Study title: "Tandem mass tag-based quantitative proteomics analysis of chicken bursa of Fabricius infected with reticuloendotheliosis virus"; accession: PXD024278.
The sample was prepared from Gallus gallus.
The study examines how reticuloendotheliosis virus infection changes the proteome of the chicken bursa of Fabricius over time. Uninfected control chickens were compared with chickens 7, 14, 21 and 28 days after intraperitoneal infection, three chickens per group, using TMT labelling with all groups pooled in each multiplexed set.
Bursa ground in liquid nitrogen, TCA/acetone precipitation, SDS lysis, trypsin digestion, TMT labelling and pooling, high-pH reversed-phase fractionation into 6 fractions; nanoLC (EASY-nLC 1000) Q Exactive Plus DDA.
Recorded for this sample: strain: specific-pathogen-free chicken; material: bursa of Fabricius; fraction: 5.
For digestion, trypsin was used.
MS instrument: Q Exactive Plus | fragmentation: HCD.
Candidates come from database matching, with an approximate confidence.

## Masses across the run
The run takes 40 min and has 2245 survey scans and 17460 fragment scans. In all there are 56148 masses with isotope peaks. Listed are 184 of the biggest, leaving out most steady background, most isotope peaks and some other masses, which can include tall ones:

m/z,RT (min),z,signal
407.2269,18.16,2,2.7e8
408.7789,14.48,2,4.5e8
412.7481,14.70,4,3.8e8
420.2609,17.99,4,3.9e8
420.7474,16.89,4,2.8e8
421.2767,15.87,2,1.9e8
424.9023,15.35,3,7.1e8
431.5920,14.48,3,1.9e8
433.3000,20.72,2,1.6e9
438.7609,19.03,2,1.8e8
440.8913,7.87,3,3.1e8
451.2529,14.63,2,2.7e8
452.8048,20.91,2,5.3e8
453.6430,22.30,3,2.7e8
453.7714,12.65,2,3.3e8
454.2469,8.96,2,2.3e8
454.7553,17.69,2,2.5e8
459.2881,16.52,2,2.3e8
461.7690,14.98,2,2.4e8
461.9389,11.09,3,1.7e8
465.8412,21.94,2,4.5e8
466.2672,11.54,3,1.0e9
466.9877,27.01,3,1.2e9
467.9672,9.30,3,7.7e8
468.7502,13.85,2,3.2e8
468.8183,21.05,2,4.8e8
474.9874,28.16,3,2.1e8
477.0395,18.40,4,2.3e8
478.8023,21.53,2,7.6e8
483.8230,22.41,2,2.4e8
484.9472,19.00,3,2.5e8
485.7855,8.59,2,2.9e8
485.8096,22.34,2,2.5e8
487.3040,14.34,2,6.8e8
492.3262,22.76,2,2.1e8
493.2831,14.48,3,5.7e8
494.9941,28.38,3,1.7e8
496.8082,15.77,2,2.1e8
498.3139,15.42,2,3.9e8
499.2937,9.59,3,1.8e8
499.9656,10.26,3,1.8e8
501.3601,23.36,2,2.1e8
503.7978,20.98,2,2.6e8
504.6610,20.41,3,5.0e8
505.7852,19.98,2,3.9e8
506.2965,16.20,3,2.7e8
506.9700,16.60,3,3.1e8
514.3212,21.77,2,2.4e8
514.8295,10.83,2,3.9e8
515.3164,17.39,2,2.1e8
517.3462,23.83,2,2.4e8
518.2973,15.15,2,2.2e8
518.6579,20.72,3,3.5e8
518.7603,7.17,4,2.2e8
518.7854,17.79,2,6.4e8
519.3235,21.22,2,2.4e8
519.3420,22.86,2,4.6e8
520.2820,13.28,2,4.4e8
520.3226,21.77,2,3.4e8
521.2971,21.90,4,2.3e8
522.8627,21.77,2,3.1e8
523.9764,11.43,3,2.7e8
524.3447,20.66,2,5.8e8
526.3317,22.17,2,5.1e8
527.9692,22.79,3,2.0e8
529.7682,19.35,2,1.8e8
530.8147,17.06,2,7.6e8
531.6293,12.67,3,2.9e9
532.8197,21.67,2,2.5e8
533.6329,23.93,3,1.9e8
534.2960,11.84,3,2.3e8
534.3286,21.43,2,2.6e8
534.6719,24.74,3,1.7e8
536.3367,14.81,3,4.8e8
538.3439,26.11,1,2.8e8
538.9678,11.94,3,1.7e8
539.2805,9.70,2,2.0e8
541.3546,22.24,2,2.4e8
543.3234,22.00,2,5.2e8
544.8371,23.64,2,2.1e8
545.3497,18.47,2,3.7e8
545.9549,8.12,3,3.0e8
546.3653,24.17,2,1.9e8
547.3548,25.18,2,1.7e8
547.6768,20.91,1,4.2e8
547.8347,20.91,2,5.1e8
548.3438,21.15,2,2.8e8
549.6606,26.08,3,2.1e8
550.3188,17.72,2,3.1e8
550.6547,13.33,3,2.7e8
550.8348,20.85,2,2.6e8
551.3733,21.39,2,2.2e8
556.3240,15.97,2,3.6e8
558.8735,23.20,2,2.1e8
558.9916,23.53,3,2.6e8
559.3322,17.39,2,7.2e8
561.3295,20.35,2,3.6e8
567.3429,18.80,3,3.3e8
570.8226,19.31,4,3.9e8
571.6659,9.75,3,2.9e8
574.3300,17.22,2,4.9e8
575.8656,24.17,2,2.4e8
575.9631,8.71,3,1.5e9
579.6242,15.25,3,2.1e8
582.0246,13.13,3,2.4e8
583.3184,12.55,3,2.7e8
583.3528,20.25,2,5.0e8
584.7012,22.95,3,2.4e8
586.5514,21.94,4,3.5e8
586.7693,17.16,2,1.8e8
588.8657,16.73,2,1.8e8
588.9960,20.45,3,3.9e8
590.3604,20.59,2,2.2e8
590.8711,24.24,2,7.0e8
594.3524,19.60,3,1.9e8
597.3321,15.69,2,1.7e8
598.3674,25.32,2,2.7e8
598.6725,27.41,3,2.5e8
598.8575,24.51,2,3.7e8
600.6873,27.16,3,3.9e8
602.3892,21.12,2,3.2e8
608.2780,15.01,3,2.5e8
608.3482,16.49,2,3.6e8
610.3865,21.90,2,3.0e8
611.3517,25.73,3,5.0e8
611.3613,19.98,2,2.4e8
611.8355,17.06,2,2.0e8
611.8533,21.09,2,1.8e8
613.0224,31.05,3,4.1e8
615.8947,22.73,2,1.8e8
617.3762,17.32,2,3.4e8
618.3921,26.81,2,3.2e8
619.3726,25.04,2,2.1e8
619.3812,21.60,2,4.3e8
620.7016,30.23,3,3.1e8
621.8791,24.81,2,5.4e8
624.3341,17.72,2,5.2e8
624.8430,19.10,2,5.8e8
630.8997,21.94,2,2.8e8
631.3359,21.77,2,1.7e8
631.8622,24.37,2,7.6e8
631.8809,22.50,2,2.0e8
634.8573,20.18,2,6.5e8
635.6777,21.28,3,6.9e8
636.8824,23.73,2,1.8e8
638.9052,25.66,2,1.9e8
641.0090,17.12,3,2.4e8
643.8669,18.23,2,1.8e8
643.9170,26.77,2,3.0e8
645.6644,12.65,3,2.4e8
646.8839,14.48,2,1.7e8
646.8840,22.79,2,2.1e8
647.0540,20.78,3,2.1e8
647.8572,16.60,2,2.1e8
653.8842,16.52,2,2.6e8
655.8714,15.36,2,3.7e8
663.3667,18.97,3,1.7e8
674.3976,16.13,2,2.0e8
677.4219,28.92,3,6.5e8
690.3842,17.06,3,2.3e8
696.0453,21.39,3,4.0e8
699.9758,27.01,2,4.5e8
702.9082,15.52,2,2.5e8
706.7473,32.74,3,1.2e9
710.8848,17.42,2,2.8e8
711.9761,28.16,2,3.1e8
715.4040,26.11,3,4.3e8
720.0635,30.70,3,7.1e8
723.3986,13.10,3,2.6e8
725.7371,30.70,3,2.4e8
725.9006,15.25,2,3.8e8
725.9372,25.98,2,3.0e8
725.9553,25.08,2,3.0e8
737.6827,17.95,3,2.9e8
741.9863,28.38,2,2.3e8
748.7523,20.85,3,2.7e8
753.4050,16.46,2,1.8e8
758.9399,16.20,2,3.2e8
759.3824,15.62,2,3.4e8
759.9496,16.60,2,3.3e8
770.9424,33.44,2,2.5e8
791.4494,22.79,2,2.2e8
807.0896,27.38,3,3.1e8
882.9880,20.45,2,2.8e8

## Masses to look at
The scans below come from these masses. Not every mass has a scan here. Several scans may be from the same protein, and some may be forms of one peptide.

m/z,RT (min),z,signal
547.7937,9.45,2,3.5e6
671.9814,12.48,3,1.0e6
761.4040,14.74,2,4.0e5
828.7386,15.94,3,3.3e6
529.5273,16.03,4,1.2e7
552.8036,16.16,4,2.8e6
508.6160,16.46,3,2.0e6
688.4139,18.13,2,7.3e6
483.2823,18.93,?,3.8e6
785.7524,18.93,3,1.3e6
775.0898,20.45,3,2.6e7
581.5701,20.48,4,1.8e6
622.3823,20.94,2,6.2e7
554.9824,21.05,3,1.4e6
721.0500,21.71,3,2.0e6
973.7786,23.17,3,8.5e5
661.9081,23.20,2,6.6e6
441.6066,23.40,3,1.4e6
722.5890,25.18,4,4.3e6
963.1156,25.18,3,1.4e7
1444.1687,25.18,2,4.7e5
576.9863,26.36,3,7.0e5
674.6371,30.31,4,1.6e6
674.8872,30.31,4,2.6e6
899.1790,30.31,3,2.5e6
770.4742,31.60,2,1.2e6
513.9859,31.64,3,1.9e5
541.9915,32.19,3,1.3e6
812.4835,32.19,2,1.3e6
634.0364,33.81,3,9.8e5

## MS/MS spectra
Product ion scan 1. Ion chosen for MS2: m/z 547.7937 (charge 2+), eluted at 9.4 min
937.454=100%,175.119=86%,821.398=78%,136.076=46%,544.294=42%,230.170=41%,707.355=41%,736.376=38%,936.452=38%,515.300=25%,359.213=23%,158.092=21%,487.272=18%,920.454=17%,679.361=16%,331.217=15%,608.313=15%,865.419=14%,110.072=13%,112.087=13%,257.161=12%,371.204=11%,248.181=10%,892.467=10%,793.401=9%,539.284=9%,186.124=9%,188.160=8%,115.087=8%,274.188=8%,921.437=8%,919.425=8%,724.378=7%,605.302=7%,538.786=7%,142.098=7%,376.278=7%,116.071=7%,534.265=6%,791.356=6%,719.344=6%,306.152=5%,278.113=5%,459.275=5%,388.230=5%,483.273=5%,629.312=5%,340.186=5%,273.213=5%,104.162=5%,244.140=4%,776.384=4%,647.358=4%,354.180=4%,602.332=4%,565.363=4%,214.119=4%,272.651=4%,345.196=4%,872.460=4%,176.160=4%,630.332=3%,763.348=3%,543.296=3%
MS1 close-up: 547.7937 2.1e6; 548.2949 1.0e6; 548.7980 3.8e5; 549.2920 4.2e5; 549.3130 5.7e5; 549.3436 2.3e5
Top hit: [+229.1629]-EQGYNVR
Posterior probability: 0.99
Protein: HECT domain E3 ubiquitin protein ligase 3 (HECTD3, A0A8V1A9U3)
Explained peaks:
- y_1, 175.119
- y_2, 274.188
- y_3, 388.230
- y_5, 608.313
- y_6, 736.376
- b_1, 359.213
- b_2, 487.272
- b_3, 544.294
- b_4, 707.355
- b_5, 821.398
- y_1-17, 158.092
- y_2-17, 257.161
- y_3-17, 371.204
- y_4-17, 534.265
- y_6-17, 719.344
- a_1, 331.217
- a_2, 459.275
- a_4, 679.361
- a_5, 793.401
- precursor-18^2, 538.786
- precursor-17^2, 539.284
- int(NV-28), 186.124
- int(NV), 214.119
- int(YN), 278.113
- R-17 immonium, 112.087
- Y immonium, 136.076
- whole tag, 230.170

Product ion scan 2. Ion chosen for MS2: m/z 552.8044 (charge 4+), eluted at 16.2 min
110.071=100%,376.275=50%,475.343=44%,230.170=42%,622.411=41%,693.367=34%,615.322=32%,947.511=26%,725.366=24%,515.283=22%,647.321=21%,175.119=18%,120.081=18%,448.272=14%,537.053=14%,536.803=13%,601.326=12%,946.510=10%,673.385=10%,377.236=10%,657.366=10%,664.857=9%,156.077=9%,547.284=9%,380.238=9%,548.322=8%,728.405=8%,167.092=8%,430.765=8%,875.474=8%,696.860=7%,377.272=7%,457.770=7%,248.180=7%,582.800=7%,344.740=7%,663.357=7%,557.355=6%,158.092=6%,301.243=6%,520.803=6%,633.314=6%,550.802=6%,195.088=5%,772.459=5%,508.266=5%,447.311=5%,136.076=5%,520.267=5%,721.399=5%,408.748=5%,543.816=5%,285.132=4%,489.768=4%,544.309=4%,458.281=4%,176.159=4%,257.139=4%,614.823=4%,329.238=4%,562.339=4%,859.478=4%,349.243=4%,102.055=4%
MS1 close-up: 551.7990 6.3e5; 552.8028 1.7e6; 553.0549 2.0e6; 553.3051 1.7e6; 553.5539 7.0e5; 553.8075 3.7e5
Top hit: [+229.1629]-EK[+229.1629]M[+15.9949]DDAEVGHFVK[+229.1629]
Posterior probability: 0.99
Protein: Enoyl-CoA hydratase domain containing 2 (ECHDC2, F1NSS6)
Explained peaks:
- y_1, 376.275
- y_2, 475.343
- y_3, 622.411
- y_4^2, 380.238
- y_5^2, 408.748
- y_6^2, 458.281
- b_4^2, 489.768
- b_5^2, 547.284
- b_6^2, 582.800
- b_7^2, 647.321
- b_8^2, 696.860
- b_9^2, 725.366
- precursor-64^4, 536.803
- int(GH-28), 167.092
- int(GH), 195.088
- int(HF-28), 257.139
- int(HF), 285.132
- E immonium, 102.055
- H immonium, 110.071
- F immonium, 120.081
- whole tag, 230.170
- precursor-64^4+i, 537.053

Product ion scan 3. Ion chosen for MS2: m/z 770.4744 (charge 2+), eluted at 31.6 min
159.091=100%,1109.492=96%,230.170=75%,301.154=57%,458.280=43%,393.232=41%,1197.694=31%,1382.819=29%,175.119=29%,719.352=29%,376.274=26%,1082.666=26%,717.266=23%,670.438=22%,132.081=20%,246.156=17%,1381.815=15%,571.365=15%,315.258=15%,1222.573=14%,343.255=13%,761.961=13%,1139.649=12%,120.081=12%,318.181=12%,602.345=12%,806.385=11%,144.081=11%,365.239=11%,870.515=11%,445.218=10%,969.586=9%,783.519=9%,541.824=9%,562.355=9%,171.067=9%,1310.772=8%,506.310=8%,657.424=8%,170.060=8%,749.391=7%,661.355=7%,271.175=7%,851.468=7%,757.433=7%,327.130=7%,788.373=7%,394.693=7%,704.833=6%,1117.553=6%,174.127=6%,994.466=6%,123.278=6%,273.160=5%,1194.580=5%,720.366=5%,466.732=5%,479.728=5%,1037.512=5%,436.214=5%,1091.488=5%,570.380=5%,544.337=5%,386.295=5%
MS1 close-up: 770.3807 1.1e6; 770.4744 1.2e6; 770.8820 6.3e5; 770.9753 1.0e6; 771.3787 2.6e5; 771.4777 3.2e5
Top hit: [+229.1629]-IDIVINNAGILR
Posterior probability: 0.99
Protein: Peroxisomal multifunctional enzyme type 2 (HSD17B4, O42484)
Explained peaks:
- y_1, 175.119
- y_7, 757.433
- y_8, 870.515
- y_9, 969.586
- y_10, 1082.666
- y_11, 1197.694
- b_1, 343.255
- b_2, 458.280
- b_3, 571.365
- b_4, 670.438
- b_5, 783.519
- b_9, 1139.649
- y_2-17, 271.175
- a_1, 315.258
- precursor-17^2, 761.961
- whole tag, 230.170
Probable co-eluting peptide: [+229.1629]-YPGGDSTSDIWI [z=2] - y_2 318.181, b_5 719.352, b_6 806.385, b_8 994.466, b_9 1109.492, b_10 1222.573

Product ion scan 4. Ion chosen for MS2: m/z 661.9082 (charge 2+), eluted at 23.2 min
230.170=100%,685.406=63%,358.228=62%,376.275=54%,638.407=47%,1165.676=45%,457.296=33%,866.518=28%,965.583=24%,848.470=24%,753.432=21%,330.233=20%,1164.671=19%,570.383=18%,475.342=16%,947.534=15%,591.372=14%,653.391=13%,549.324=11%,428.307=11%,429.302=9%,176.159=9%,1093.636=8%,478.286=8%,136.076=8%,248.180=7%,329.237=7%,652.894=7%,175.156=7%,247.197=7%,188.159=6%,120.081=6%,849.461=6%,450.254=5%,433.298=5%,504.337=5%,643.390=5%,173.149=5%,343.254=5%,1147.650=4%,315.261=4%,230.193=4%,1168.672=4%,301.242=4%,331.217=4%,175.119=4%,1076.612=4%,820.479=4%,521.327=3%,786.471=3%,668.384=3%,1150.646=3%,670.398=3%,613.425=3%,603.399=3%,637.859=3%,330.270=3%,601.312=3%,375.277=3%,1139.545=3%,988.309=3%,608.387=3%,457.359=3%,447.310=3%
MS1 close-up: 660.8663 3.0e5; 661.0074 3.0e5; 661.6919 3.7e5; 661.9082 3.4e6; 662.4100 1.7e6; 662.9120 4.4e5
Top hit: [+229.1629]-QVLDYVK[+229.1629]
Posterior probability: 0.99
Protein: FERM, ARHGEF and pleckstrin domain-containing protein 1 (FARP1, F1P065)
Explained peaks:
- y_1, 376.275
- y_2, 475.342
- y_3, 638.407
- y_4, 753.432
- y_5, 866.518
- y_6, 965.583
- b_1, 358.228
- b_2, 457.296
- b_3, 570.383
- b_4, 685.406
- b_5, 848.470
- b_6, 947.534
- b_4-17, 668.384
- a_1, 330.233
- a_2, 429.302
- a_5, 820.479
- precursor-17^2, 653.391
- Y immonium, 136.076
- whole tag, 230.170

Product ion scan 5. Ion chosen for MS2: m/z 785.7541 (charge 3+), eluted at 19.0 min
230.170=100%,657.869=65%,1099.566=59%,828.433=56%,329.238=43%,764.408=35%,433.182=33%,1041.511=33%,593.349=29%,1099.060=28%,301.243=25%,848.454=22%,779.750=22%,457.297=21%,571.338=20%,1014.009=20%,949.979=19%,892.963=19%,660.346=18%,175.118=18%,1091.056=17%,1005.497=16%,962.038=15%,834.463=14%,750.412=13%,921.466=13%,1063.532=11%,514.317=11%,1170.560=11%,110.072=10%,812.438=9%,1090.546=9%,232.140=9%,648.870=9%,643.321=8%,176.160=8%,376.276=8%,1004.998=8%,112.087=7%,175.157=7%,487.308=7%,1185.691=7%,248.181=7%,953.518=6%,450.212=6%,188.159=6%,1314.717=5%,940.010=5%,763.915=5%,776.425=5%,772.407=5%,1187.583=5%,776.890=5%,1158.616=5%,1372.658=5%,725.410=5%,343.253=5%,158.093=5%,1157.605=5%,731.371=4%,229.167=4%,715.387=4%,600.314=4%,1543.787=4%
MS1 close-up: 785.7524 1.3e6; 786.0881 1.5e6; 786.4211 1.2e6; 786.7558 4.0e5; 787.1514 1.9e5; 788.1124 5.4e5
Top hit: [+229.1629]-VQGGPGSGGDEK[+229.1629]PAPLW[+31.9898]GR
Posterior probability: 0.90
Protein: 26S proteasome non-ATPase regulatory subunit 2 (PSMD2, A0A8V0YQY8)
Explained peaks:
- y_1, 175.118
- y_2, 232.140
- y_3, 450.212
- y_5, 660.346
- y_6, 731.371
- y_7, 828.433
- y_8, 1185.691
- y_8^2, 593.349
- y_9, 1314.717
- y_9^2, 657.869
- y_10^2, 715.387
- y_12, 1543.787
- y_12^2, 772.407
- y_15^2, 892.963
- y_16^2, 921.466
- y_17^2, 949.979
- y_18^2, 1014.009
- b_1, 329.238
- b_2, 457.297
- b_3, 514.317
- b_4, 571.338
- b_6, 725.410
- b_7, 812.438
- b_10, 1041.511
- b_11, 1170.560
- b_12^2, 764.408
- b_14^2, 848.454
- b_16^2, 953.518
- b_18^2, 1091.056
- y_1-17, 158.093
- y_3-17, 433.182
- y_5-17, 643.321
- y_9-18^2, 648.870
- y_18-18^2, 1004.998
- y_18-17^2, 1005.497
- a_1, 301.243
- precursor-18^3, 779.750
- int(EK[+229.1629]), 487.308
- R-17 immonium, 112.087
- whole tag, 230.170

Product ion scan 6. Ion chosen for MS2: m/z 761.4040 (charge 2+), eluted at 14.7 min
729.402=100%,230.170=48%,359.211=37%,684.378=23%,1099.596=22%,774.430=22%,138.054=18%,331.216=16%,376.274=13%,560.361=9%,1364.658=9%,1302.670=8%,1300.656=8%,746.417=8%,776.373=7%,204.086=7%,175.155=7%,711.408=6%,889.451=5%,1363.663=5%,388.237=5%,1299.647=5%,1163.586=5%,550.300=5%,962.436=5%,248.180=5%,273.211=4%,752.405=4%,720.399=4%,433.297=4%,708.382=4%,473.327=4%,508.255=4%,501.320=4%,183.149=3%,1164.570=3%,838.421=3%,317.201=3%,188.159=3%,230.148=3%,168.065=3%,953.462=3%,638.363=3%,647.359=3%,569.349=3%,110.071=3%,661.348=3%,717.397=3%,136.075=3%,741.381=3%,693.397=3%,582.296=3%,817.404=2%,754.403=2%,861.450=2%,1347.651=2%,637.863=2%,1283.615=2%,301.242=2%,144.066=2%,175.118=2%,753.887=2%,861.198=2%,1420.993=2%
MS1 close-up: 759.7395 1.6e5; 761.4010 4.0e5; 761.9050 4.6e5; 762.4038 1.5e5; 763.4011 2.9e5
Top hit: [+229.1629]-SALC[+57.0215]N[+0.9840]ADSPK[+229.1629]
Posterior probability: 0.99
Protein: Sister chromatid cohesion protein PDS5 homolog A (PDS5A, Q5F3V3)
Explained peaks:
- y_1, 376.274
- y_2, 473.327
- y_3, 560.361
- y_5, 746.417
- y_6, 861.450
- b_1, 317.201
- b_2, 388.237
- b_3, 501.320
- b_4, 661.348
- b_5, 776.373
- b_7, 962.436
- y_5-17, 729.402
- precursor-18^2, 752.405
- whole tag, 230.170

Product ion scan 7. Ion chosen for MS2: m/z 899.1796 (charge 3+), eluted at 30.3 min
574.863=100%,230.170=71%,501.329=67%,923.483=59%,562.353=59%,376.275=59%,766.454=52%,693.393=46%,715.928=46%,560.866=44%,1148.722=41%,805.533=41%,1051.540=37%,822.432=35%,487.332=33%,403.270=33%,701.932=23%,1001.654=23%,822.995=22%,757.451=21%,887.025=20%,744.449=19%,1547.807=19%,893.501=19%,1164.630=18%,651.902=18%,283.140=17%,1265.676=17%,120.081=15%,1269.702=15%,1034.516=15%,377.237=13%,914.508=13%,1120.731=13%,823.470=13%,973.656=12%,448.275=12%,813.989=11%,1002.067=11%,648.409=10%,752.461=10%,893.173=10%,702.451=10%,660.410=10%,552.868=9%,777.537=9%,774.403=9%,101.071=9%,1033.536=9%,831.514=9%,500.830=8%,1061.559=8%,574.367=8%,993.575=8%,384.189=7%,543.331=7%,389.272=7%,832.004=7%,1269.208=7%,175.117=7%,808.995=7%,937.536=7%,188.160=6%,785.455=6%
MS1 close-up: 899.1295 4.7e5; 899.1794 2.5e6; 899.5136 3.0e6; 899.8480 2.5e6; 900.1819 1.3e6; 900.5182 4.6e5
Top hit: [+229.1629]-FAK[+229.1629]PVFPGQTLQTEMWK[+229.1629]
Posterior probability: 0.99
Protein: Peroxisomal multifunctional enzyme type 2 (HSD17B4, O42484)
Explained peaks:
- y_1, 376.275
- y_2, 562.353
- y_3, 693.393
- y_4, 822.432
- y_5, 923.483
- y_6, 1051.540
- y_7, 1164.630
- y_8, 1265.676
- y_11, 1547.807
- y_11^2, 774.403
- b_1, 377.237
- b_2, 448.275
- b_3, 805.533
- b_3^2, 403.270
- b_5, 1001.654
- b_5^2, 501.329
- b_6, 1148.722
- b_6^2, 574.863
- b_8^2, 651.902
- b_9^2, 715.928
- b_10^2, 766.454
- b_11^2, 822.995
- b_12^2, 887.025
- b_14^2, 1002.067
- y_6-18, 1033.536
- y_6-17, 1034.516
- b_10-18^2, 757.451
- b_11-18^2, 813.989
- a_3, 777.537
- a_5, 973.656
- a_6, 1120.731
- precursor-18^3, 893.173
- precursor-17^3, 893.501
- int(PGQ), 283.140
- int(PGQT), 384.189
- Q immonium, 101.071
- F immonium, 120.081
- whole tag, 230.170

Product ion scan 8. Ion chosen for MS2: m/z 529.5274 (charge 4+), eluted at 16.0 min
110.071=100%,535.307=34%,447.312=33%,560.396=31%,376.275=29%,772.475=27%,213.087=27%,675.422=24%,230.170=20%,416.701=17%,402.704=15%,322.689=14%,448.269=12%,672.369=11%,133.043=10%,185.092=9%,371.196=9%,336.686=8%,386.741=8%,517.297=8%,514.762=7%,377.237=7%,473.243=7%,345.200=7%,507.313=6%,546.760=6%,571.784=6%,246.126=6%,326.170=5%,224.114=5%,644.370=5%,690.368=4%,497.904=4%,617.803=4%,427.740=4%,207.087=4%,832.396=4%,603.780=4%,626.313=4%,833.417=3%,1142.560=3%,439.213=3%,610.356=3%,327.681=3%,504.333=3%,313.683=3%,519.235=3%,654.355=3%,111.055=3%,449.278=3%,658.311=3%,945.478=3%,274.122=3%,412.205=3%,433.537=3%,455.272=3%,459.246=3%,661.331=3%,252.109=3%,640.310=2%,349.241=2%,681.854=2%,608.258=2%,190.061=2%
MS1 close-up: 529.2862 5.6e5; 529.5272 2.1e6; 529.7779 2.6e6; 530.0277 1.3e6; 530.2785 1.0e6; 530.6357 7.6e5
Top hit: [+229.1629]-FASHC[+57.0215]LM[+15.9949]NHPDLAK[+229.1629]
Posterior probability: 0.99
Protein: Sister chromatid cohesion protein PDS5 homolog A (PDS5A, Q5F3V3) (or a close relative)
Explained peaks:
- y_1, 376.275
- y_2, 447.312
- y_3, 560.396
- y_4, 675.422
- y_5, 772.475
- y_5^2, 386.741
- y_6^2, 455.272
- b_1, 377.237
- b_3, 535.307
- b_4, 672.369
- b_4^2, 336.686
- b_5, 832.396
- b_5^2, 416.701
- b_6, 945.478
- b_6^2, 473.243
- b_7^2, 546.760
- b_8^2, 603.780
- b_11^3, 519.235
- b_3-18, 517.297
- b_4-18, 654.355
- b_4-18^2, 327.681
- b_8-64, 1142.560
- a_1, 349.241
- a_3, 507.313
- a_4, 644.370
- int(PD-28), 185.092
- int(PD), 213.087
- int(NH-28), 224.114
- int(C[+57.0215]L-28), 246.126
- int(NH), 252.109
- int(C[+57.0215]L), 274.122
- int(PDL), 326.170
- H immonium, 110.071
- C(cam) immonium, 133.043
- whole tag, 230.170

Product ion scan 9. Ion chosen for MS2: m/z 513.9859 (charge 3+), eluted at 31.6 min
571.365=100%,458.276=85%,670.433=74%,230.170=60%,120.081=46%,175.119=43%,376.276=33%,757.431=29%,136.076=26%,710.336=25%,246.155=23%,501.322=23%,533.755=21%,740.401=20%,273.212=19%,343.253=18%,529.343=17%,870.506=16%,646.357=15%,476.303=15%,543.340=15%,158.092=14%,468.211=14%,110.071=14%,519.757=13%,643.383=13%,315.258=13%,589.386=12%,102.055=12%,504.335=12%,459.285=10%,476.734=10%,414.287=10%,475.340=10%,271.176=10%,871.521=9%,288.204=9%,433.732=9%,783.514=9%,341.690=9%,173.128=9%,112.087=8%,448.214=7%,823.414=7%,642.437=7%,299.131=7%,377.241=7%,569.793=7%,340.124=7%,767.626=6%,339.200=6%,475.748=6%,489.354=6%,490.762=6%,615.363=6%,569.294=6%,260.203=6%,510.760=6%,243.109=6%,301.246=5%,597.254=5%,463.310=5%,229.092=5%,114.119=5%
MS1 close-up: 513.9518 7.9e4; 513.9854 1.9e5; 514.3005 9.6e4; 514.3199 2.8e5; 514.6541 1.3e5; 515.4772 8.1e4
The same neutral mass as scan 3, in a different charge state and at about the same time. The peaks in common include that scan's b_1, b_2, b_3, b_4, b_5, y_1, y_7 and y_8.
Top hit: [+229.1629]-IDIVINNAGILR
Posterior probability: 0.99
Protein: Peroxisomal multifunctional enzyme type 2 (HSD17B4, O42484)
Explained peaks:
- y_1, 175.119
- y_2, 288.204
- y_5, 529.343
- y_6, 643.383
- y_7, 757.431
- y_8, 870.506
- b_1, 343.253
- b_2, 458.276
- b_3, 571.365
- b_4, 670.433
- b_5, 783.514
- y_1-17, 158.092
- y_2-17, 271.176
- y_7-17, 740.401
- a_1, 315.258
- a_4, 642.437
- int(NN), 229.092
- int(NAG), 243.109
- R-17 immonium, 112.087
- whole tag, 230.170

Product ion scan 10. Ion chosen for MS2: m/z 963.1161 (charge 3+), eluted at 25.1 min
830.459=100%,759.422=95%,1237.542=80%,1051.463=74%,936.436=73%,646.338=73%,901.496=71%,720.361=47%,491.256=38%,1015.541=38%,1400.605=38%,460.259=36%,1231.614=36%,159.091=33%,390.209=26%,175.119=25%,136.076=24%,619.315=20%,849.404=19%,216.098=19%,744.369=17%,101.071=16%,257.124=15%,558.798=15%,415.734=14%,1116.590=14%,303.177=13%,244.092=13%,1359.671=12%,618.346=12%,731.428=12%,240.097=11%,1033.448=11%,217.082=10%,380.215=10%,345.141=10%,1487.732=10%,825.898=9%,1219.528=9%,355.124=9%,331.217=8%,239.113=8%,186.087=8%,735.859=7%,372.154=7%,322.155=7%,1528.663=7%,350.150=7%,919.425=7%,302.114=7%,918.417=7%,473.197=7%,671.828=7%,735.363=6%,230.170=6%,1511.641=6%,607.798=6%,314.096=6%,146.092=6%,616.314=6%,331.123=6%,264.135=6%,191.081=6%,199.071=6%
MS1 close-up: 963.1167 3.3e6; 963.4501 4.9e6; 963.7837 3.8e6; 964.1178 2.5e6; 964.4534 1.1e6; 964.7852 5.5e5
Top hit: [+229.1629]-TEWIAANTDQQYWDSETQTSQR
Posterior probability: 0.99
Protein: MHC class I antigen (Q52PF5)
Explained peaks:
- y_1, 175.119
- y_2, 303.177
- y_3, 390.209
- y_4, 491.256
- y_5, 619.315
- y_6, 720.361
- y_7, 849.404
- y_8, 936.436
- y_9, 1051.463
- y_10, 1237.542
- y_11, 1400.605
- y_12, 1528.663
- b_1, 331.217
- b_2, 460.259
- b_3, 646.338
- b_4, 759.422
- b_5, 830.459
- b_6, 901.496
- b_7, 1015.541
- b_8, 1116.590
- b_9, 1231.614
- b_10, 1359.671
- b_11, 1487.732
- y_8-18, 918.417
- y_9-18, 1033.448
- y_10-18, 1219.528
- y_12-17, 1511.641
- a_3, 618.346
- a_4, 731.428
- int(AN), 186.087
- int(TD-18), 199.071
- int(NT), 216.098
- int(TD), 217.082
- int(DQ), 244.092
- int(QQ), 257.124
- int(WD), 302.114
- int(YW-28), 322.155
- int(NTD), 331.123
- int(TDQ), 345.141
- int(YW), 350.150
- int(DQQ), 372.154
- int(TDQQ), 473.197
- Q immonium, 101.071
- Y immonium, 136.076
- W immonium, 159.091
- whole tag, 230.170
- y_8-18+i, 919.425

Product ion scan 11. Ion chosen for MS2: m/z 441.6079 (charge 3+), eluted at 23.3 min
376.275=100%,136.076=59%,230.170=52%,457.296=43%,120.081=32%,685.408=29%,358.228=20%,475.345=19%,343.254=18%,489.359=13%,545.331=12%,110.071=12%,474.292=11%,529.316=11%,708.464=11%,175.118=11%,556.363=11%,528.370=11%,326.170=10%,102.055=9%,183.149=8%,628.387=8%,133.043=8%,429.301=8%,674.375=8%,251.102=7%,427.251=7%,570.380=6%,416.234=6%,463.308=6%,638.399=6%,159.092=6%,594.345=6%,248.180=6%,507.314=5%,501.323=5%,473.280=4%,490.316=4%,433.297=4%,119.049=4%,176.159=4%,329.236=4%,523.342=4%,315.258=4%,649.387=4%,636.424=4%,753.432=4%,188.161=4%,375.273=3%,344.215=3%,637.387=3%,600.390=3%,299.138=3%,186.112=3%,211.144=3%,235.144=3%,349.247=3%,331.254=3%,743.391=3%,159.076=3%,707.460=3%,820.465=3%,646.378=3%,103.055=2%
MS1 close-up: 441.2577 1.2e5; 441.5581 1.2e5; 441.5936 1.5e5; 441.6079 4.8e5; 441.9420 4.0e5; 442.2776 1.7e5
Same neutral mass as scan 4, at another charge and at about the same time. Recurring here: scan 4's b_1, b_2, b_3, b_4, y_1, y_2 and y_4.
Top hit: [+229.1629]-QVLDYVK[+229.1629]
Posterior probability: 0.98
Protein: FERM, ARHGEF and pleckstrin domain-containing protein 1 (FARP1, F1P065)
Explained peaks:
- y_1, 376.275
- y_2, 475.345
- y_4, 753.432
- b_1, 358.228
- b_2, 457.296
- b_3, 570.380
- b_4, 685.408
- y_6-18^2, 474.292
- a_2, 429.301
- Y immonium, 136.076
- whole tag, 230.170

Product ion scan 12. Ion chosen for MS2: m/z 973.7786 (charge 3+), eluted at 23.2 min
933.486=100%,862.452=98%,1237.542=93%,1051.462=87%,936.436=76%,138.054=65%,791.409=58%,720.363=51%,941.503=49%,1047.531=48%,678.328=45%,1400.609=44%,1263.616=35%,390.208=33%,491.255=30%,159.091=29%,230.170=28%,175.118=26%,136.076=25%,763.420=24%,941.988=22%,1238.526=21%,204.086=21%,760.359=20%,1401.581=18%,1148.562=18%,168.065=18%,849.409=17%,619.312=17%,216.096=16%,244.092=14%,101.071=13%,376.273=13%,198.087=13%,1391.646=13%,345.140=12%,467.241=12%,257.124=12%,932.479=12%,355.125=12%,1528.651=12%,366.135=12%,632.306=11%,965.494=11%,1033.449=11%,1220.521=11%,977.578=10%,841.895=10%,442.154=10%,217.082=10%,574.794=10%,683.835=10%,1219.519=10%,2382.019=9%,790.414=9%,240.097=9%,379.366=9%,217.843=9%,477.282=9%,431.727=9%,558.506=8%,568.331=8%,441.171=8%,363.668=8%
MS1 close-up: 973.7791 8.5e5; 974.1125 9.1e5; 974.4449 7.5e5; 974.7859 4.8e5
Against scan 10, this peptide measures about 31.99 Da heavier. Recurring here: scan 10's y_5, y_6, y_7, y_8, y_9, y_10, y_11 and y_12. Moved by the same mass: that scan's b_3 to 678.328, b_4 to 791.409, b_5 to 862.452, b_6 to 933.486, b_7 to 1047.531.
Top hit: [+229.1629]-TEW[+31.9898]IAANTDQQYWDSETQTSQR
Posterior probability: 0.85
Protein: MHC class I antigen (Q52PF5)
Explained peaks:
- y_1, 175.118
- y_3, 390.208
- y_4, 491.255
- y_5, 619.312
- y_6, 720.363
- y_7, 849.409
- y_8, 936.436
- y_9, 1051.462
- y_10, 1237.542
- y_11, 1400.609
- y_12, 1528.651
- b_3, 678.328
- b_4, 791.409
- b_5, 862.452
- b_6, 933.486
- b_7, 1047.531
- b_8, 1148.562
- b_9, 1263.616
- b_10, 1391.646
- y_9-18, 1033.449
- y_10-18, 1219.519
- y_10-17, 1220.521
- a_4, 763.420
- int(NT-18), 198.087
- int(NT), 216.096
- int(TD), 217.082
- int(DQ), 244.092
- int(QQ), 257.124
- int(TDQ), 345.140
- Q immonium, 101.071
- Y immonium, 136.076
- W immonium, 159.091
- whole tag, 230.170

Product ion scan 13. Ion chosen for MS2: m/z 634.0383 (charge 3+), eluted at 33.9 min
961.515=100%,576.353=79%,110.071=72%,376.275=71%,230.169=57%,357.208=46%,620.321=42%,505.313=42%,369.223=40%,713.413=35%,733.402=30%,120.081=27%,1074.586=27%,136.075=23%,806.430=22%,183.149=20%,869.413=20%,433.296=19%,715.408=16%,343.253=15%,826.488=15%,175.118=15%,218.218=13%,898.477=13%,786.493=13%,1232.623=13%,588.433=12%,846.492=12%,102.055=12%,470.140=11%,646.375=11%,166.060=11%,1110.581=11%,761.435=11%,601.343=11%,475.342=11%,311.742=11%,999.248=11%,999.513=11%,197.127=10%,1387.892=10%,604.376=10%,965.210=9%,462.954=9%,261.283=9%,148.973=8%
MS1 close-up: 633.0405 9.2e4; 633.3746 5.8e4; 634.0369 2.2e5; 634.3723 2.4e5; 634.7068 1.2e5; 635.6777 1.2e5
Top hit: [+229.1629]-FQDLLDIIHAEK[+229.1629]
Posterior probability: 0.98
Protein: Thrombospondin-1 (THBS1, A0A8V0ZHF5)
Explained peaks:
- y_1, 376.275
- y_2, 505.313
- y_3, 576.353
- y_4, 713.413
- y_4^2, 357.208
- y_5, 826.488
- b_3, 620.321
- b_4, 733.402
- b_5, 846.492
- b_6, 961.515
- b_7, 1074.586
- b_4-18, 715.408
- E immonium, 102.055
- H immonium, 110.071
- F immonium, 120.081
- whole tag, 230.169

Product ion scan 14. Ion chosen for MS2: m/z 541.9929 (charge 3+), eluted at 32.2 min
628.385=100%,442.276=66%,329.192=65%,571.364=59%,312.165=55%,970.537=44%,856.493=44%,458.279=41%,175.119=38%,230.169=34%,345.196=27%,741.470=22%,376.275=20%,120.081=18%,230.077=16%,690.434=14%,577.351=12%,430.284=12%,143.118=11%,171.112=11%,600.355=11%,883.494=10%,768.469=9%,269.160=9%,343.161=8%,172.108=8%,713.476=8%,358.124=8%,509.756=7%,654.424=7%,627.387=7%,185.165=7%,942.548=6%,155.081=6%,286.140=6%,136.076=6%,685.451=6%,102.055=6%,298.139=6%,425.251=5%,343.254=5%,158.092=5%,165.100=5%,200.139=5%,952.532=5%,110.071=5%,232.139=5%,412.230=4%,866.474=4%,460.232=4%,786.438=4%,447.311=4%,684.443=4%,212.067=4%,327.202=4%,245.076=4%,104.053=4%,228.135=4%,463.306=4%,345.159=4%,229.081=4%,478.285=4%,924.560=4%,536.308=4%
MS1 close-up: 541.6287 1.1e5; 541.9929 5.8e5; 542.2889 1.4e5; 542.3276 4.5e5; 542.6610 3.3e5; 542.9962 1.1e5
Top hit: [+229.1629]-DLIGIDNLVIPGR
Posterior probability: 0.99
Protein: FERM, ARHGEF and pleckstrin domain-containing protein 1 (FARP1, F1P065)
Explained peaks:
- y_1, 175.119
- y_2, 232.139
- y_3, 329.192
- y_3^2, 165.100
- y_4, 442.276
- y_6, 654.424
- y_7, 768.469
- y_8, 883.494
- b_1, 345.196
- b_2, 458.279
- b_3, 571.364
- b_4, 628.385
- b_5, 741.470
- b_6, 856.493
- b_7, 970.537
- y_1-17, 158.092
- y_3-17, 312.165
- y_4-17, 425.251
- y_8-17, 866.474
- b_7-18, 952.532
- a_2, 430.284
- a_5, 713.476
- a_7, 942.548
- int(IG-28), 143.118
- int(PG), 155.081
- int(IG), 171.112
- int(NL-28), 200.139
- int(NL), 228.135
- int(DN), 230.077
- int(GID), 286.140
- int(NLV), 327.202
- int(IDN), 343.161
- whole tag, 230.169

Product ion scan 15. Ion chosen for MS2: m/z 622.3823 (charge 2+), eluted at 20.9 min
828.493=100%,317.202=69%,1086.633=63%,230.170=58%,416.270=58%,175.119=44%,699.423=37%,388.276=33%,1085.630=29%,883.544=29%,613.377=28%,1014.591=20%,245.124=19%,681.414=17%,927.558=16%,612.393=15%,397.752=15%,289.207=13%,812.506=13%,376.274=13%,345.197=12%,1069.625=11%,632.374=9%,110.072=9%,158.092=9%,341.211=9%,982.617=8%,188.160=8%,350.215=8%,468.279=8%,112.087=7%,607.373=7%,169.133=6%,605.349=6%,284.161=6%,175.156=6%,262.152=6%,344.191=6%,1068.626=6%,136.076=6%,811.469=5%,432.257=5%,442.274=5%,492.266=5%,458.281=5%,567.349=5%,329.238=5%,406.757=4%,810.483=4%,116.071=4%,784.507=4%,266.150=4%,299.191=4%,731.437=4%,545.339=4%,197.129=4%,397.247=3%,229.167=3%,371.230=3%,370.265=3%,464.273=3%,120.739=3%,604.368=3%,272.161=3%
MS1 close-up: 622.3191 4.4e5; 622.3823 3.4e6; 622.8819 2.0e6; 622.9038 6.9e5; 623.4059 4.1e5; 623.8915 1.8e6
Top hit: [+229.1629]-SVPVSIAVSR
Posterior probability: 0.99
Protein: Signal peptidase complex subunit 3 (SPCS3, P28687)
Explained peaks:
- y_1, 175.119
- y_2, 262.152
- y_4, 432.257
- y_5, 545.339
- y_6, 632.374
- y_7, 731.437
- y_8, 828.493
- y_9, 927.558
- b_1, 317.202
- b_2, 416.270
- b_4, 612.393
- b_5, 699.423
- b_6, 812.506
- b_7, 883.544
- b_8, 982.617
- y_1-17, 158.092
- y_2-17, 245.124
- y_3-17, 344.191
- y_8-18, 810.483
- y_8-17, 811.469
- b_5-18, 681.414
- a_1, 289.207
- a_2, 388.276
- a_6, 784.507
- precursor-18^2, 613.377
- int(VP-28), 169.133
- int(VP), 197.129
- int(PVS-18), 266.150
- int(SIA), 272.161
- int(PVS), 284.161
- int(VSIA), 371.230
- int(PVSI), 397.247
- int(PVSIA), 468.279
- int(PVSIAV), 567.349
- R-17 immonium, 112.087
- whole tag, 230.170

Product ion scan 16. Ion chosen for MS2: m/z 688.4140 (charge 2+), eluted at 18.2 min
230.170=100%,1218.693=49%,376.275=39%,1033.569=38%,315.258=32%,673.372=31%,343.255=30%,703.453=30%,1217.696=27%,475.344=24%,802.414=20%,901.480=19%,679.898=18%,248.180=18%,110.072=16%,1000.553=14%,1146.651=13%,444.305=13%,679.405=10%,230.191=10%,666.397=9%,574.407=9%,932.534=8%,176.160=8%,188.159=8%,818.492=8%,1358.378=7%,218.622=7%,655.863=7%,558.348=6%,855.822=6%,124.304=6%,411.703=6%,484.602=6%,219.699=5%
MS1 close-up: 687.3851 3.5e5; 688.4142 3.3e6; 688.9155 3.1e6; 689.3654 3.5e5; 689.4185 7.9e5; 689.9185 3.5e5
Top hit: [+229.1629]-ITNDEVVK[+229.1629]
Posterior probability: 0.99
Protein: Sister chromatid cohesion protein PDS5 homolog A (PDS5A, Q5F3V3)
Explained peaks:
- y_1, 376.275
- y_2, 475.344
- y_3, 574.407
- y_4, 703.453
- y_5, 818.492
- y_6, 932.534
- y_7, 1033.569
- b_1, 343.255
- b_2, 444.305
- b_3, 558.348
- b_4, 673.372
- b_5, 802.414
- b_6, 901.480
- b_7, 1000.553
- a_1, 315.258
- precursor-18^2, 679.405
- precursor-17^2, 679.898
- whole tag, 230.170

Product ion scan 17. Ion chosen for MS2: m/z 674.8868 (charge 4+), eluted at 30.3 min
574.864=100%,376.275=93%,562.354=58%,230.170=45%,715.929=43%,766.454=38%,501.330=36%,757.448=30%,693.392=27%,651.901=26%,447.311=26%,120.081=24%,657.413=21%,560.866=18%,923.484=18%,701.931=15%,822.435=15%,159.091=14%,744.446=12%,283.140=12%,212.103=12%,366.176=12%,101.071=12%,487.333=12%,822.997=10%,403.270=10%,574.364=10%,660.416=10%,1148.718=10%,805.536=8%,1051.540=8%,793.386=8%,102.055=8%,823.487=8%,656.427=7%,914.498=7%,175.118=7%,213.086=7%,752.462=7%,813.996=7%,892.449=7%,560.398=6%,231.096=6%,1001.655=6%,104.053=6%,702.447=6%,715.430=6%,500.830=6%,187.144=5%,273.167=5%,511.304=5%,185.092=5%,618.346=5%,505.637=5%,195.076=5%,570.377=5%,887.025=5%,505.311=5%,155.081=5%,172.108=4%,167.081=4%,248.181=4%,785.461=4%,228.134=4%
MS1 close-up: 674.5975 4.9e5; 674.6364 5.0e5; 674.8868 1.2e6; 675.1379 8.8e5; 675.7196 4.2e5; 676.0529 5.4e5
Top hit: [+229.1629]-FAK[+229.1629]PVFPGQTLQTEMWK[+229.1629] at M+1
Posterior probability: 0.99
Protein: Peroxisomal multifunctional enzyme type 2 (HSD17B4, O42484)
Explained peaks:
- y_1, 376.275
- y_2, 562.354
- y_3, 693.392
- y_4, 822.435
- y_5, 923.484
- y_6, 1051.540
- b_3, 805.536
- b_3^2, 403.270
- b_5, 1001.655
- b_5^2, 501.330
- b_6, 1148.718
- b_6^2, 574.864
- b_8^2, 651.901
- b_9^2, 715.929
- b_10^2, 766.454
- b_11^2, 822.997
- b_12^2, 887.025
- y_2-17^2, 273.167
- b_10-18^2, 757.448
- b_11-18^2, 813.996
- int(PG), 155.081
- int(TE-18), 213.086
- int(TE), 231.096
- int(PGQ), 283.140
- Q immonium, 101.071
- E immonium, 102.055
- M immonium, 104.053
- F immonium, 120.081
- W immonium, 159.091
- whole tag, 230.170

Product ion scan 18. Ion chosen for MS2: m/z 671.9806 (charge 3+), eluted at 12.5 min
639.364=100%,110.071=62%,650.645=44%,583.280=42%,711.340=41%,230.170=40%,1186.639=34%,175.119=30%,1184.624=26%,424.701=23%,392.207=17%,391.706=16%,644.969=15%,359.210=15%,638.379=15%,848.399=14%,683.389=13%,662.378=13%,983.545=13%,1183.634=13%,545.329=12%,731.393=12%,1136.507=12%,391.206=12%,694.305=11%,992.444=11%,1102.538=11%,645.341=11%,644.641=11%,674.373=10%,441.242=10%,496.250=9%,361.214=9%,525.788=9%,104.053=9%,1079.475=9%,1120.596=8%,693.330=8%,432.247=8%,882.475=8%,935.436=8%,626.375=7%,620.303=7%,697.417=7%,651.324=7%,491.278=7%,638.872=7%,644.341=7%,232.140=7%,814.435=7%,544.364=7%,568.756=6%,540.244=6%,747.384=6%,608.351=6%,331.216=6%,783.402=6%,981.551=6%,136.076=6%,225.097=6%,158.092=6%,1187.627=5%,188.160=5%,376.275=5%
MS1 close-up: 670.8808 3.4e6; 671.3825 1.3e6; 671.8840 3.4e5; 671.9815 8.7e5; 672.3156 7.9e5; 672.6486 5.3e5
Top hit: [+229.1629]-MALEGM[+15.9949]GSGSHQSTYGR
Posterior probability: 0.99
Protein: Epsin 3 (EPN3, F1NZR2)
Explained peaks:
- y_1, 175.119
- y_2, 232.140
- y_4, 496.250
- y_5, 583.280
- y_6, 711.340
- y_7, 848.399
- y_7^2, 424.701
- y_9, 992.444
- y_10, 1079.475
- y_10^2, 540.244
- y_11, 1136.507
- y_11^2, 568.756
- b_1, 361.214
- b_2, 432.247
- b_3, 545.329
- b_4, 674.373
- b_5, 731.393
- y_1-17, 158.092
- y_6-18, 693.330
- y_6-17, 694.305
- b_6-64, 814.435
- b_10-64, 1102.538
- precursor-64^3, 650.645
- M immonium, 104.053
- H immonium, 110.071
- Y immonium, 136.076
- whole tag, 230.170

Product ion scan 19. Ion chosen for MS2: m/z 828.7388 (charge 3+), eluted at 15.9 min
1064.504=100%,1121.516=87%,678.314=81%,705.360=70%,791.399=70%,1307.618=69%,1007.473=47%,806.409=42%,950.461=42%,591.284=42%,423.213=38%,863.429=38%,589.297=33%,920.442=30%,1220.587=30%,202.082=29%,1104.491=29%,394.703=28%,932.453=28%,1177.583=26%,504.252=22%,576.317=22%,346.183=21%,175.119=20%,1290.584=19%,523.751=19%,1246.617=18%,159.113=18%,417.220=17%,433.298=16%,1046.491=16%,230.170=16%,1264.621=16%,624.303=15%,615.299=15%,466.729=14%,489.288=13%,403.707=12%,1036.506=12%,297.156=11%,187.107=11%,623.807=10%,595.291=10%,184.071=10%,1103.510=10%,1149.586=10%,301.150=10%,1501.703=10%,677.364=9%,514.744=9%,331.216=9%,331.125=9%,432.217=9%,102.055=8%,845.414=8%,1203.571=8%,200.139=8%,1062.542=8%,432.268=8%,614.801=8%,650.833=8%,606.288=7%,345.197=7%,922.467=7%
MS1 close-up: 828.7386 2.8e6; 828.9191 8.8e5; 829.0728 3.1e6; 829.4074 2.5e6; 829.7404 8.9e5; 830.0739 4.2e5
Top hit: [+229.1629]-TTGSETGSNISVNSELSSSAGNR
Posterior probability: 0.99
Protein: Sister chromatid cohesion protein PDS5 homolog A (PDS5A, Q5F3V3)
Explained peaks:
- y_1, 175.119
- y_3, 346.183
- y_4, 417.220
- y_5, 504.252
- y_6, 591.284
- y_7, 678.314
- y_8, 791.399
- y_9, 920.442
- y_10, 1007.473
- y_11, 1121.516
- y_12, 1220.587
- y_13, 1307.618
- b_1, 331.216
- b_2, 432.268
- b_3, 489.288
- b_4, 576.317
- b_5, 705.360
- b_6, 806.409
- b_7, 863.429
- b_8, 950.461
- b_9, 1064.504
- b_10, 1177.583
- b_11, 1264.621
- y_11-18, 1103.510
- y_11-17, 1104.491
- y_13-17, 1290.584
- b_7-18, 845.414
- b_8-18, 932.453
- b_9-18, 1046.491
- b_11-18, 1246.617
- a_5, 677.364
- a_8, 922.467
- a_9, 1036.506
- a_10, 1149.586
- int(SV-28), 159.113
- int(SN-18), 184.071
- int(SV), 187.107
- int(SN), 202.082
- int(SVN), 301.150
- int(NSE), 331.125
- E immonium, 102.055
- whole tag, 230.170

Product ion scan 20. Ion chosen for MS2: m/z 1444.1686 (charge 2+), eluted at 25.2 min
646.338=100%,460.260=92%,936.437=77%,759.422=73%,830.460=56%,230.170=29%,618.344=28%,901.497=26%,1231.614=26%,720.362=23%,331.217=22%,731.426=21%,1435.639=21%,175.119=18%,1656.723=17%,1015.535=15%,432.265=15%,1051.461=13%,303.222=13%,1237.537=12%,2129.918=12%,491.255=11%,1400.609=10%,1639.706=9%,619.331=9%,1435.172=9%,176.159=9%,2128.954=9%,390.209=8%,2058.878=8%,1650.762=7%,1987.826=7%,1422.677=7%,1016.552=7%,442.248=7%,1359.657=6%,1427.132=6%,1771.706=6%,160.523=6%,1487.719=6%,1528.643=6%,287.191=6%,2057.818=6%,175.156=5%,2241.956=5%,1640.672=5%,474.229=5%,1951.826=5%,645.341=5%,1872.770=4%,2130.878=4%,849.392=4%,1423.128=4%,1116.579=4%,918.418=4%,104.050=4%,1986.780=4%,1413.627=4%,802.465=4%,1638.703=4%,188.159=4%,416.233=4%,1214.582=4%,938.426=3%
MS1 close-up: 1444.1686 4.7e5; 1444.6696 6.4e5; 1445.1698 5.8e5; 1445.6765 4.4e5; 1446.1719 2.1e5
The same neutral mass as scan 10, at another charge and at about the same time. Shared peaks include scan 10's y_1, y_3, y_4, y_6, y_8, y_9, y_10 and y_11.
Top hit: [+229.1629]-TEWIAANTDQQYWDSETQTSQR
Posterior probability: 0.99
Protein: MHC class I antigen (Q52PF5)
Explained peaks:
- y_1, 175.119
- y_3, 390.209
- y_4, 491.255
- y_6, 720.362
- y_8, 936.437
- y_9, 1051.461
- y_10, 1237.537
- y_11, 1400.609
- y_13, 1656.723
- b_1, 331.217
- b_2, 460.260
- b_3, 646.338
- b_4, 759.422
- b_5, 830.460
- b_6, 901.497
- b_7, 1015.535
- b_8, 1116.579
- b_9, 1231.614
- b_10, 1359.657
- b_11, 1487.719
- y_4-17, 474.229
- y_8-18, 918.418
- y_13-18, 1638.703
- y_13-17, 1639.706
- b_2-18, 442.248
- b_9-17, 1214.582
- a_1, 303.222
- a_2, 432.265
- a_3, 618.344
- a_4, 731.426
- a_5, 802.465
- precursor-18^2, 1435.172
- precursor-17^2, 1435.639
- whole tag, 230.170

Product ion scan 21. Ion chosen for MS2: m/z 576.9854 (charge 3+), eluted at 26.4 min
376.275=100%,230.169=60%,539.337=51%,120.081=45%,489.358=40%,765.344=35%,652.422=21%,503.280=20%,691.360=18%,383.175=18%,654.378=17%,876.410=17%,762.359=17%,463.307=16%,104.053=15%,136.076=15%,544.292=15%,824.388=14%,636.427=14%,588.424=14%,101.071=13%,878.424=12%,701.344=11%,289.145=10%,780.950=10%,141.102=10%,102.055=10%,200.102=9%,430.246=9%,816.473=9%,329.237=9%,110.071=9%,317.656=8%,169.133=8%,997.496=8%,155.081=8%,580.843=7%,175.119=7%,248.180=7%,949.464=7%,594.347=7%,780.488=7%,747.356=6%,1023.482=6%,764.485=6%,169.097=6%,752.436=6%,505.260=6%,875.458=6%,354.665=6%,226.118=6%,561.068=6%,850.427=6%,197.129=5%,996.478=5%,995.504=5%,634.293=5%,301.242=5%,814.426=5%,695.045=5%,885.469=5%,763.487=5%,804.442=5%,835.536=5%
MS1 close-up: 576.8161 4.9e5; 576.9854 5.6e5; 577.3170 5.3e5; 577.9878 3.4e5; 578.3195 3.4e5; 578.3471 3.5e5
Top hit: [+229.1629]-EAM[+15.9949]MGLAQLYK[+229.1629]
Posterior probability: 0.45
Next best: [+229.1629]-EAM[+15.9949]MGLAQIYK[+229.1629], probability 0.45; [+229.1629]-EAMM[+15.9949]GLAQLYK[+229.1629], probability 0.10
Protein: Sister chromatid cohesion protein PDS5 homolog A (PDS5A, Q5F3V3) (or a close relative)
Explained peaks, assuming the first:
- y_1, 376.275
- y_2, 539.337
- y_3, 652.422
- b_2, 430.246
- b_5, 765.344
- b_6, 878.424
- b_7, 949.464
- b_5-64, 701.344
- b_6-64, 814.426
- b_7-64, 885.469
- a_6, 850.427
- Q immonium, 101.071
- E immonium, 102.055
- M immonium, 104.053
- Y immonium, 136.076
- whole tag, 230.169

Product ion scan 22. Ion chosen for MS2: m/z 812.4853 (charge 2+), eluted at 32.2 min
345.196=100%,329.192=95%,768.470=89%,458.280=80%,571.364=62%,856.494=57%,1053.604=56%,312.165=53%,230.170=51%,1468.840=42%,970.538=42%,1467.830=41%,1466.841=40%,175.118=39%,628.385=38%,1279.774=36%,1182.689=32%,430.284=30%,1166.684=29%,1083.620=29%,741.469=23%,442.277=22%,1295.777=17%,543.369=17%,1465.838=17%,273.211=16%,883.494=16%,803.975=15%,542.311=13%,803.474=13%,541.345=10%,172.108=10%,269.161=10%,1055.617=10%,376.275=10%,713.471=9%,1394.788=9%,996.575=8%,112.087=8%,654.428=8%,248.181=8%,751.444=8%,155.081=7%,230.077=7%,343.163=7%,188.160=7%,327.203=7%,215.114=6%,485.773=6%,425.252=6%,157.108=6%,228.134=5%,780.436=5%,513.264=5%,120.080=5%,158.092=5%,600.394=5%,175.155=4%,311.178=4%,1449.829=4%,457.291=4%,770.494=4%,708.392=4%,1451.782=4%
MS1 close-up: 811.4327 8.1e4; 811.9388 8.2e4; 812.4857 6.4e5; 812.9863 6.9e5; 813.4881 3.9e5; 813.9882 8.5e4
The same neutral mass as scan 14, at another charge and at about the same time. The peaks in common include scan 14's b_6, b_7, y_1, y_3, y_4, y_6, y_7 and y_8.
Top hit: [+229.1629]-DLIGIDNLVIPGR
Posterior probability: 0.99
Protein: FERM, ARHGEF and pleckstrin domain-containing protein 1 (FARP1, F1P065)
Explained peaks:
- y_1, 175.118
- y_3, 329.192
- y_4, 442.277
- y_5, 541.345
- y_6, 654.428
- y_7, 768.470
- y_8, 883.494
- y_9, 996.575
- y_10, 1053.604
- y_11, 1166.684
- y_12, 1279.774
- b_1, 345.196
- b_2, 458.280
- b_3, 571.364
- b_4, 628.385
- b_5, 741.469
- b_6, 856.494
- b_7, 970.538
- b_8, 1083.620
- b_9, 1182.689
- b_10, 1295.777
- y_1-18, 157.108
- y_1-17, 158.092
- y_2-17, 215.114
- y_3-17, 312.165
- y_4-17, 425.252
- y_7-17, 751.444
- a_2, 430.284
- a_3, 543.369
- a_4, 600.394
- a_5, 713.471
- precursor-18^2, 803.474
- precursor-17^2, 803.975
- int(PG), 155.081
- int(NL), 228.134
- int(DN), 230.077
- int(NLV), 327.203
- int(IDN), 343.163
- R-17 immonium, 112.087
- whole tag, 230.170

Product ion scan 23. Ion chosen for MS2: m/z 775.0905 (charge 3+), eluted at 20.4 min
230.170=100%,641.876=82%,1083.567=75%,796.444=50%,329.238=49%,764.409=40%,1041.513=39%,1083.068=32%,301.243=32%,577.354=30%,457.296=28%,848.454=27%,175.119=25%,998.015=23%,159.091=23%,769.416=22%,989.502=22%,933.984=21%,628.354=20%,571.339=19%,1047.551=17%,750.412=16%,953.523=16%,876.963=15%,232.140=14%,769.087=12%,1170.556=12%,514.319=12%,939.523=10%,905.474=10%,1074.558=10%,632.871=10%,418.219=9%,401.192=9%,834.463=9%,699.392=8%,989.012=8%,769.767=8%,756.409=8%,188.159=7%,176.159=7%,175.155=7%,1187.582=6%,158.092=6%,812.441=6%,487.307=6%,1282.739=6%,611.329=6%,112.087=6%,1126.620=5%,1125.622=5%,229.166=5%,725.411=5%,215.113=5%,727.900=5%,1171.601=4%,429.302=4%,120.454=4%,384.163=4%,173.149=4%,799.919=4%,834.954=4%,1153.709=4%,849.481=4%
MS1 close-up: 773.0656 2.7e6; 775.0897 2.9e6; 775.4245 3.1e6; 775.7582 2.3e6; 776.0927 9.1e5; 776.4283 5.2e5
Against scan 5, this peptide measures about 31.99 Da lighter. Shared peaks include scan 5's b_7, b_10, b_11, b_12^2, b_14^2, b_16^2, y_1 and y_2. Moved by the same mass: scan 5's y_3 to 418.219, y_5 to 628.354, y_6 to 699.392, y_7 to 796.444, y_8 to 1153.709.
Top hit: [+229.1629]-VQGGPGSGGDEK[+229.1629]PAPLWGR
Posterior probability: 0.99
Protein: 26S proteasome non-ATPase regulatory subunit 2 (PSMD2, A0A8V0YQY8)
Explained peaks:
- y_1, 175.119
- y_2, 232.140
- y_3, 418.219
- y_5, 628.354
- y_6, 699.392
- y_7, 796.444
- y_8, 1153.709
- y_8^2, 577.354
- y_9, 1282.739
- y_9^2, 641.876
- y_11^2, 727.900
- y_12^2, 756.409
- y_13^2, 799.919
- y_15^2, 876.963
- y_16^2, 905.474
- y_17^2, 933.984
- y_18^2, 998.015
- b_1, 329.238
- b_2, 457.296
- b_3, 514.319
- b_4, 571.339
- b_6, 725.411
- b_7, 812.441
- b_10, 1041.513
- b_11, 1170.556
- b_12^2, 764.409
- b_14^2, 848.454
- b_16^2, 953.523
- y_1-17, 158.092
- y_2-17, 215.113
- y_3-17, 401.192
- y_5-17, 611.329
- y_9-18^2, 632.871
- y_18-18^2, 989.012
- y_18-17^2, 989.502
- a_1, 301.243
- a_2, 429.302
- precursor-18^3, 769.087
- precursor-17^3, 769.416
- int(EK[+229.1629]), 487.307
- R-17 immonium, 112.087
- W immonium, 159.091
- whole tag, 230.170

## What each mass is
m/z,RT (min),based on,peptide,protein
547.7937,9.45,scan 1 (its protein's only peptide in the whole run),[+229.1629]-EQGYNVR,HECTD3 (rests on one peptide)
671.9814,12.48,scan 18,[+229.1629]-MALEGM[+15.9949]GSGSHQSTYGR,EPN3
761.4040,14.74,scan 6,[+229.1629]-SALC[+57.0215]N[+0.9840]ADSPK[+229.1629],PDS5A
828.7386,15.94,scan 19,[+229.1629]-TTGSETGSNISVNSELSSSAGNR,PDS5A
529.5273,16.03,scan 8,[+229.1629]-FASHC[+57.0215]LM[+15.9949]NHPDLAK[+229.1629],PDS5A (or a close relative)
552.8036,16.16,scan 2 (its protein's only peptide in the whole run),[+229.1629]-EK[+229.1629]M[+15.9949]DDAEVGHFVK[+229.1629],ECHDC2 (rests on one peptide)
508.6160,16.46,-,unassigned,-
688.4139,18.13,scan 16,[+229.1629]-ITNDEVVK[+229.1629],PDS5A
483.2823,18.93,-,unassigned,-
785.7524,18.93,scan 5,[+229.1629]-VQGGPGSGGDEK[+229.1629]PAPLW[+31.9898]GR,PSMD2
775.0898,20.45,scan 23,[+229.1629]-VQGGPGSGGDEK[+229.1629]PAPLWGR,PSMD2
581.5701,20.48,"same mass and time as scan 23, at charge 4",[+229.1629]-VQGGPGSGGDEK[+229.1629]PAPLWGR,PSMD2
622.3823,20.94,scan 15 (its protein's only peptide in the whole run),[+229.1629]-SVPVSIAVSR,SPCS3 (rests on one peptide)
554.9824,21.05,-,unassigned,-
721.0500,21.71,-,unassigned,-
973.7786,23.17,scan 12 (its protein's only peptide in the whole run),[+229.1629]-TEW[+31.9898]IAANTDQQYWDSETQTSQR,MHC class I antigen (Q52PF5) (rests on one peptide)
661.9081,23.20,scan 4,[+229.1629]-QVLDYVK[+229.1629],FARP1
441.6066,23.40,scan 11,[+229.1629]-QVLDYVK[+229.1629],FARP1
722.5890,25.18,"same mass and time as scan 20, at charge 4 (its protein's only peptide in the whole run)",[+229.1629]-TEWIAANTDQQYWDSETQTSQR,MHC class I antigen (Q52PF5) (rests on one peptide)
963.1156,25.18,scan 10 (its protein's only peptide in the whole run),[+229.1629]-TEWIAANTDQQYWDSETQTSQR,MHC class I antigen (Q52PF5) (rests on one peptide)
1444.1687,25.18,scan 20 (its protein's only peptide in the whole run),[+229.1629]-TEWIAANTDQQYWDSETQTSQR,MHC class I antigen (Q52PF5) (rests on one peptide)
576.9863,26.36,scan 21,[+229.1629]-EAM[+15.9949]MGLAQLYK[+229.1629] (site uncertain),PDS5A (or a close relative)
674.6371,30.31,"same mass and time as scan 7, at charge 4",[+229.1629]-FAK[+229.1629]PVFPGQTLQTEMWK[+229.1629],HSD17B4
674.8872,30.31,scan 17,[+229.1629]-FAK[+229.1629]PVFPGQTLQTEMWK[+229.1629] at M+1,HSD17B4
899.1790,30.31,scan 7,[+229.1629]-FAK[+229.1629]PVFPGQTLQTEMWK[+229.1629],HSD17B4
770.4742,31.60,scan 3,[+229.1629]-IDIVINNAGILR,HSD17B4
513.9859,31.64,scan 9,[+229.1629]-IDIVINNAGILR,HSD17B4
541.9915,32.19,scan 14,[+229.1629]-DLIGIDNLVIPGR,FARP1
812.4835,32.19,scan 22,[+229.1629]-DLIGIDNLVIPGR,FARP1
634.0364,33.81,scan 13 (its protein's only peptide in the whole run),[+229.1629]-FQDLLDIIHAEK[+229.1629],THBS1 (rests on one peptide)

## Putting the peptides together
- Scans 3, 7, 9 and 17: 2 peptides of Peroxisomal multifunctional enzyme type 2 (HSD17B4, O42484). These scans cover residues 93-104 and 563-579 of its 735 residues.
- Scans 4, 11, 14 and 22: 2 peptides of FERM, ARHGEF and pleckstrin domain-containing protein 1 (FARP1, F1P065). These scans cover residues 346-352 and 748-760 of its 1046 residues.
- Scans 6, 8, 16, 19 and 21: 5 peptides of Sister chromatid cohesion protein PDS5 homolog A (PDS5A, Q5F3V3). These scans cover residues 30-37, 340-353, 411-421, 1084-1093 and 1153-1175 of its 1330 residues. 2 of the peptides could also come from a close relative.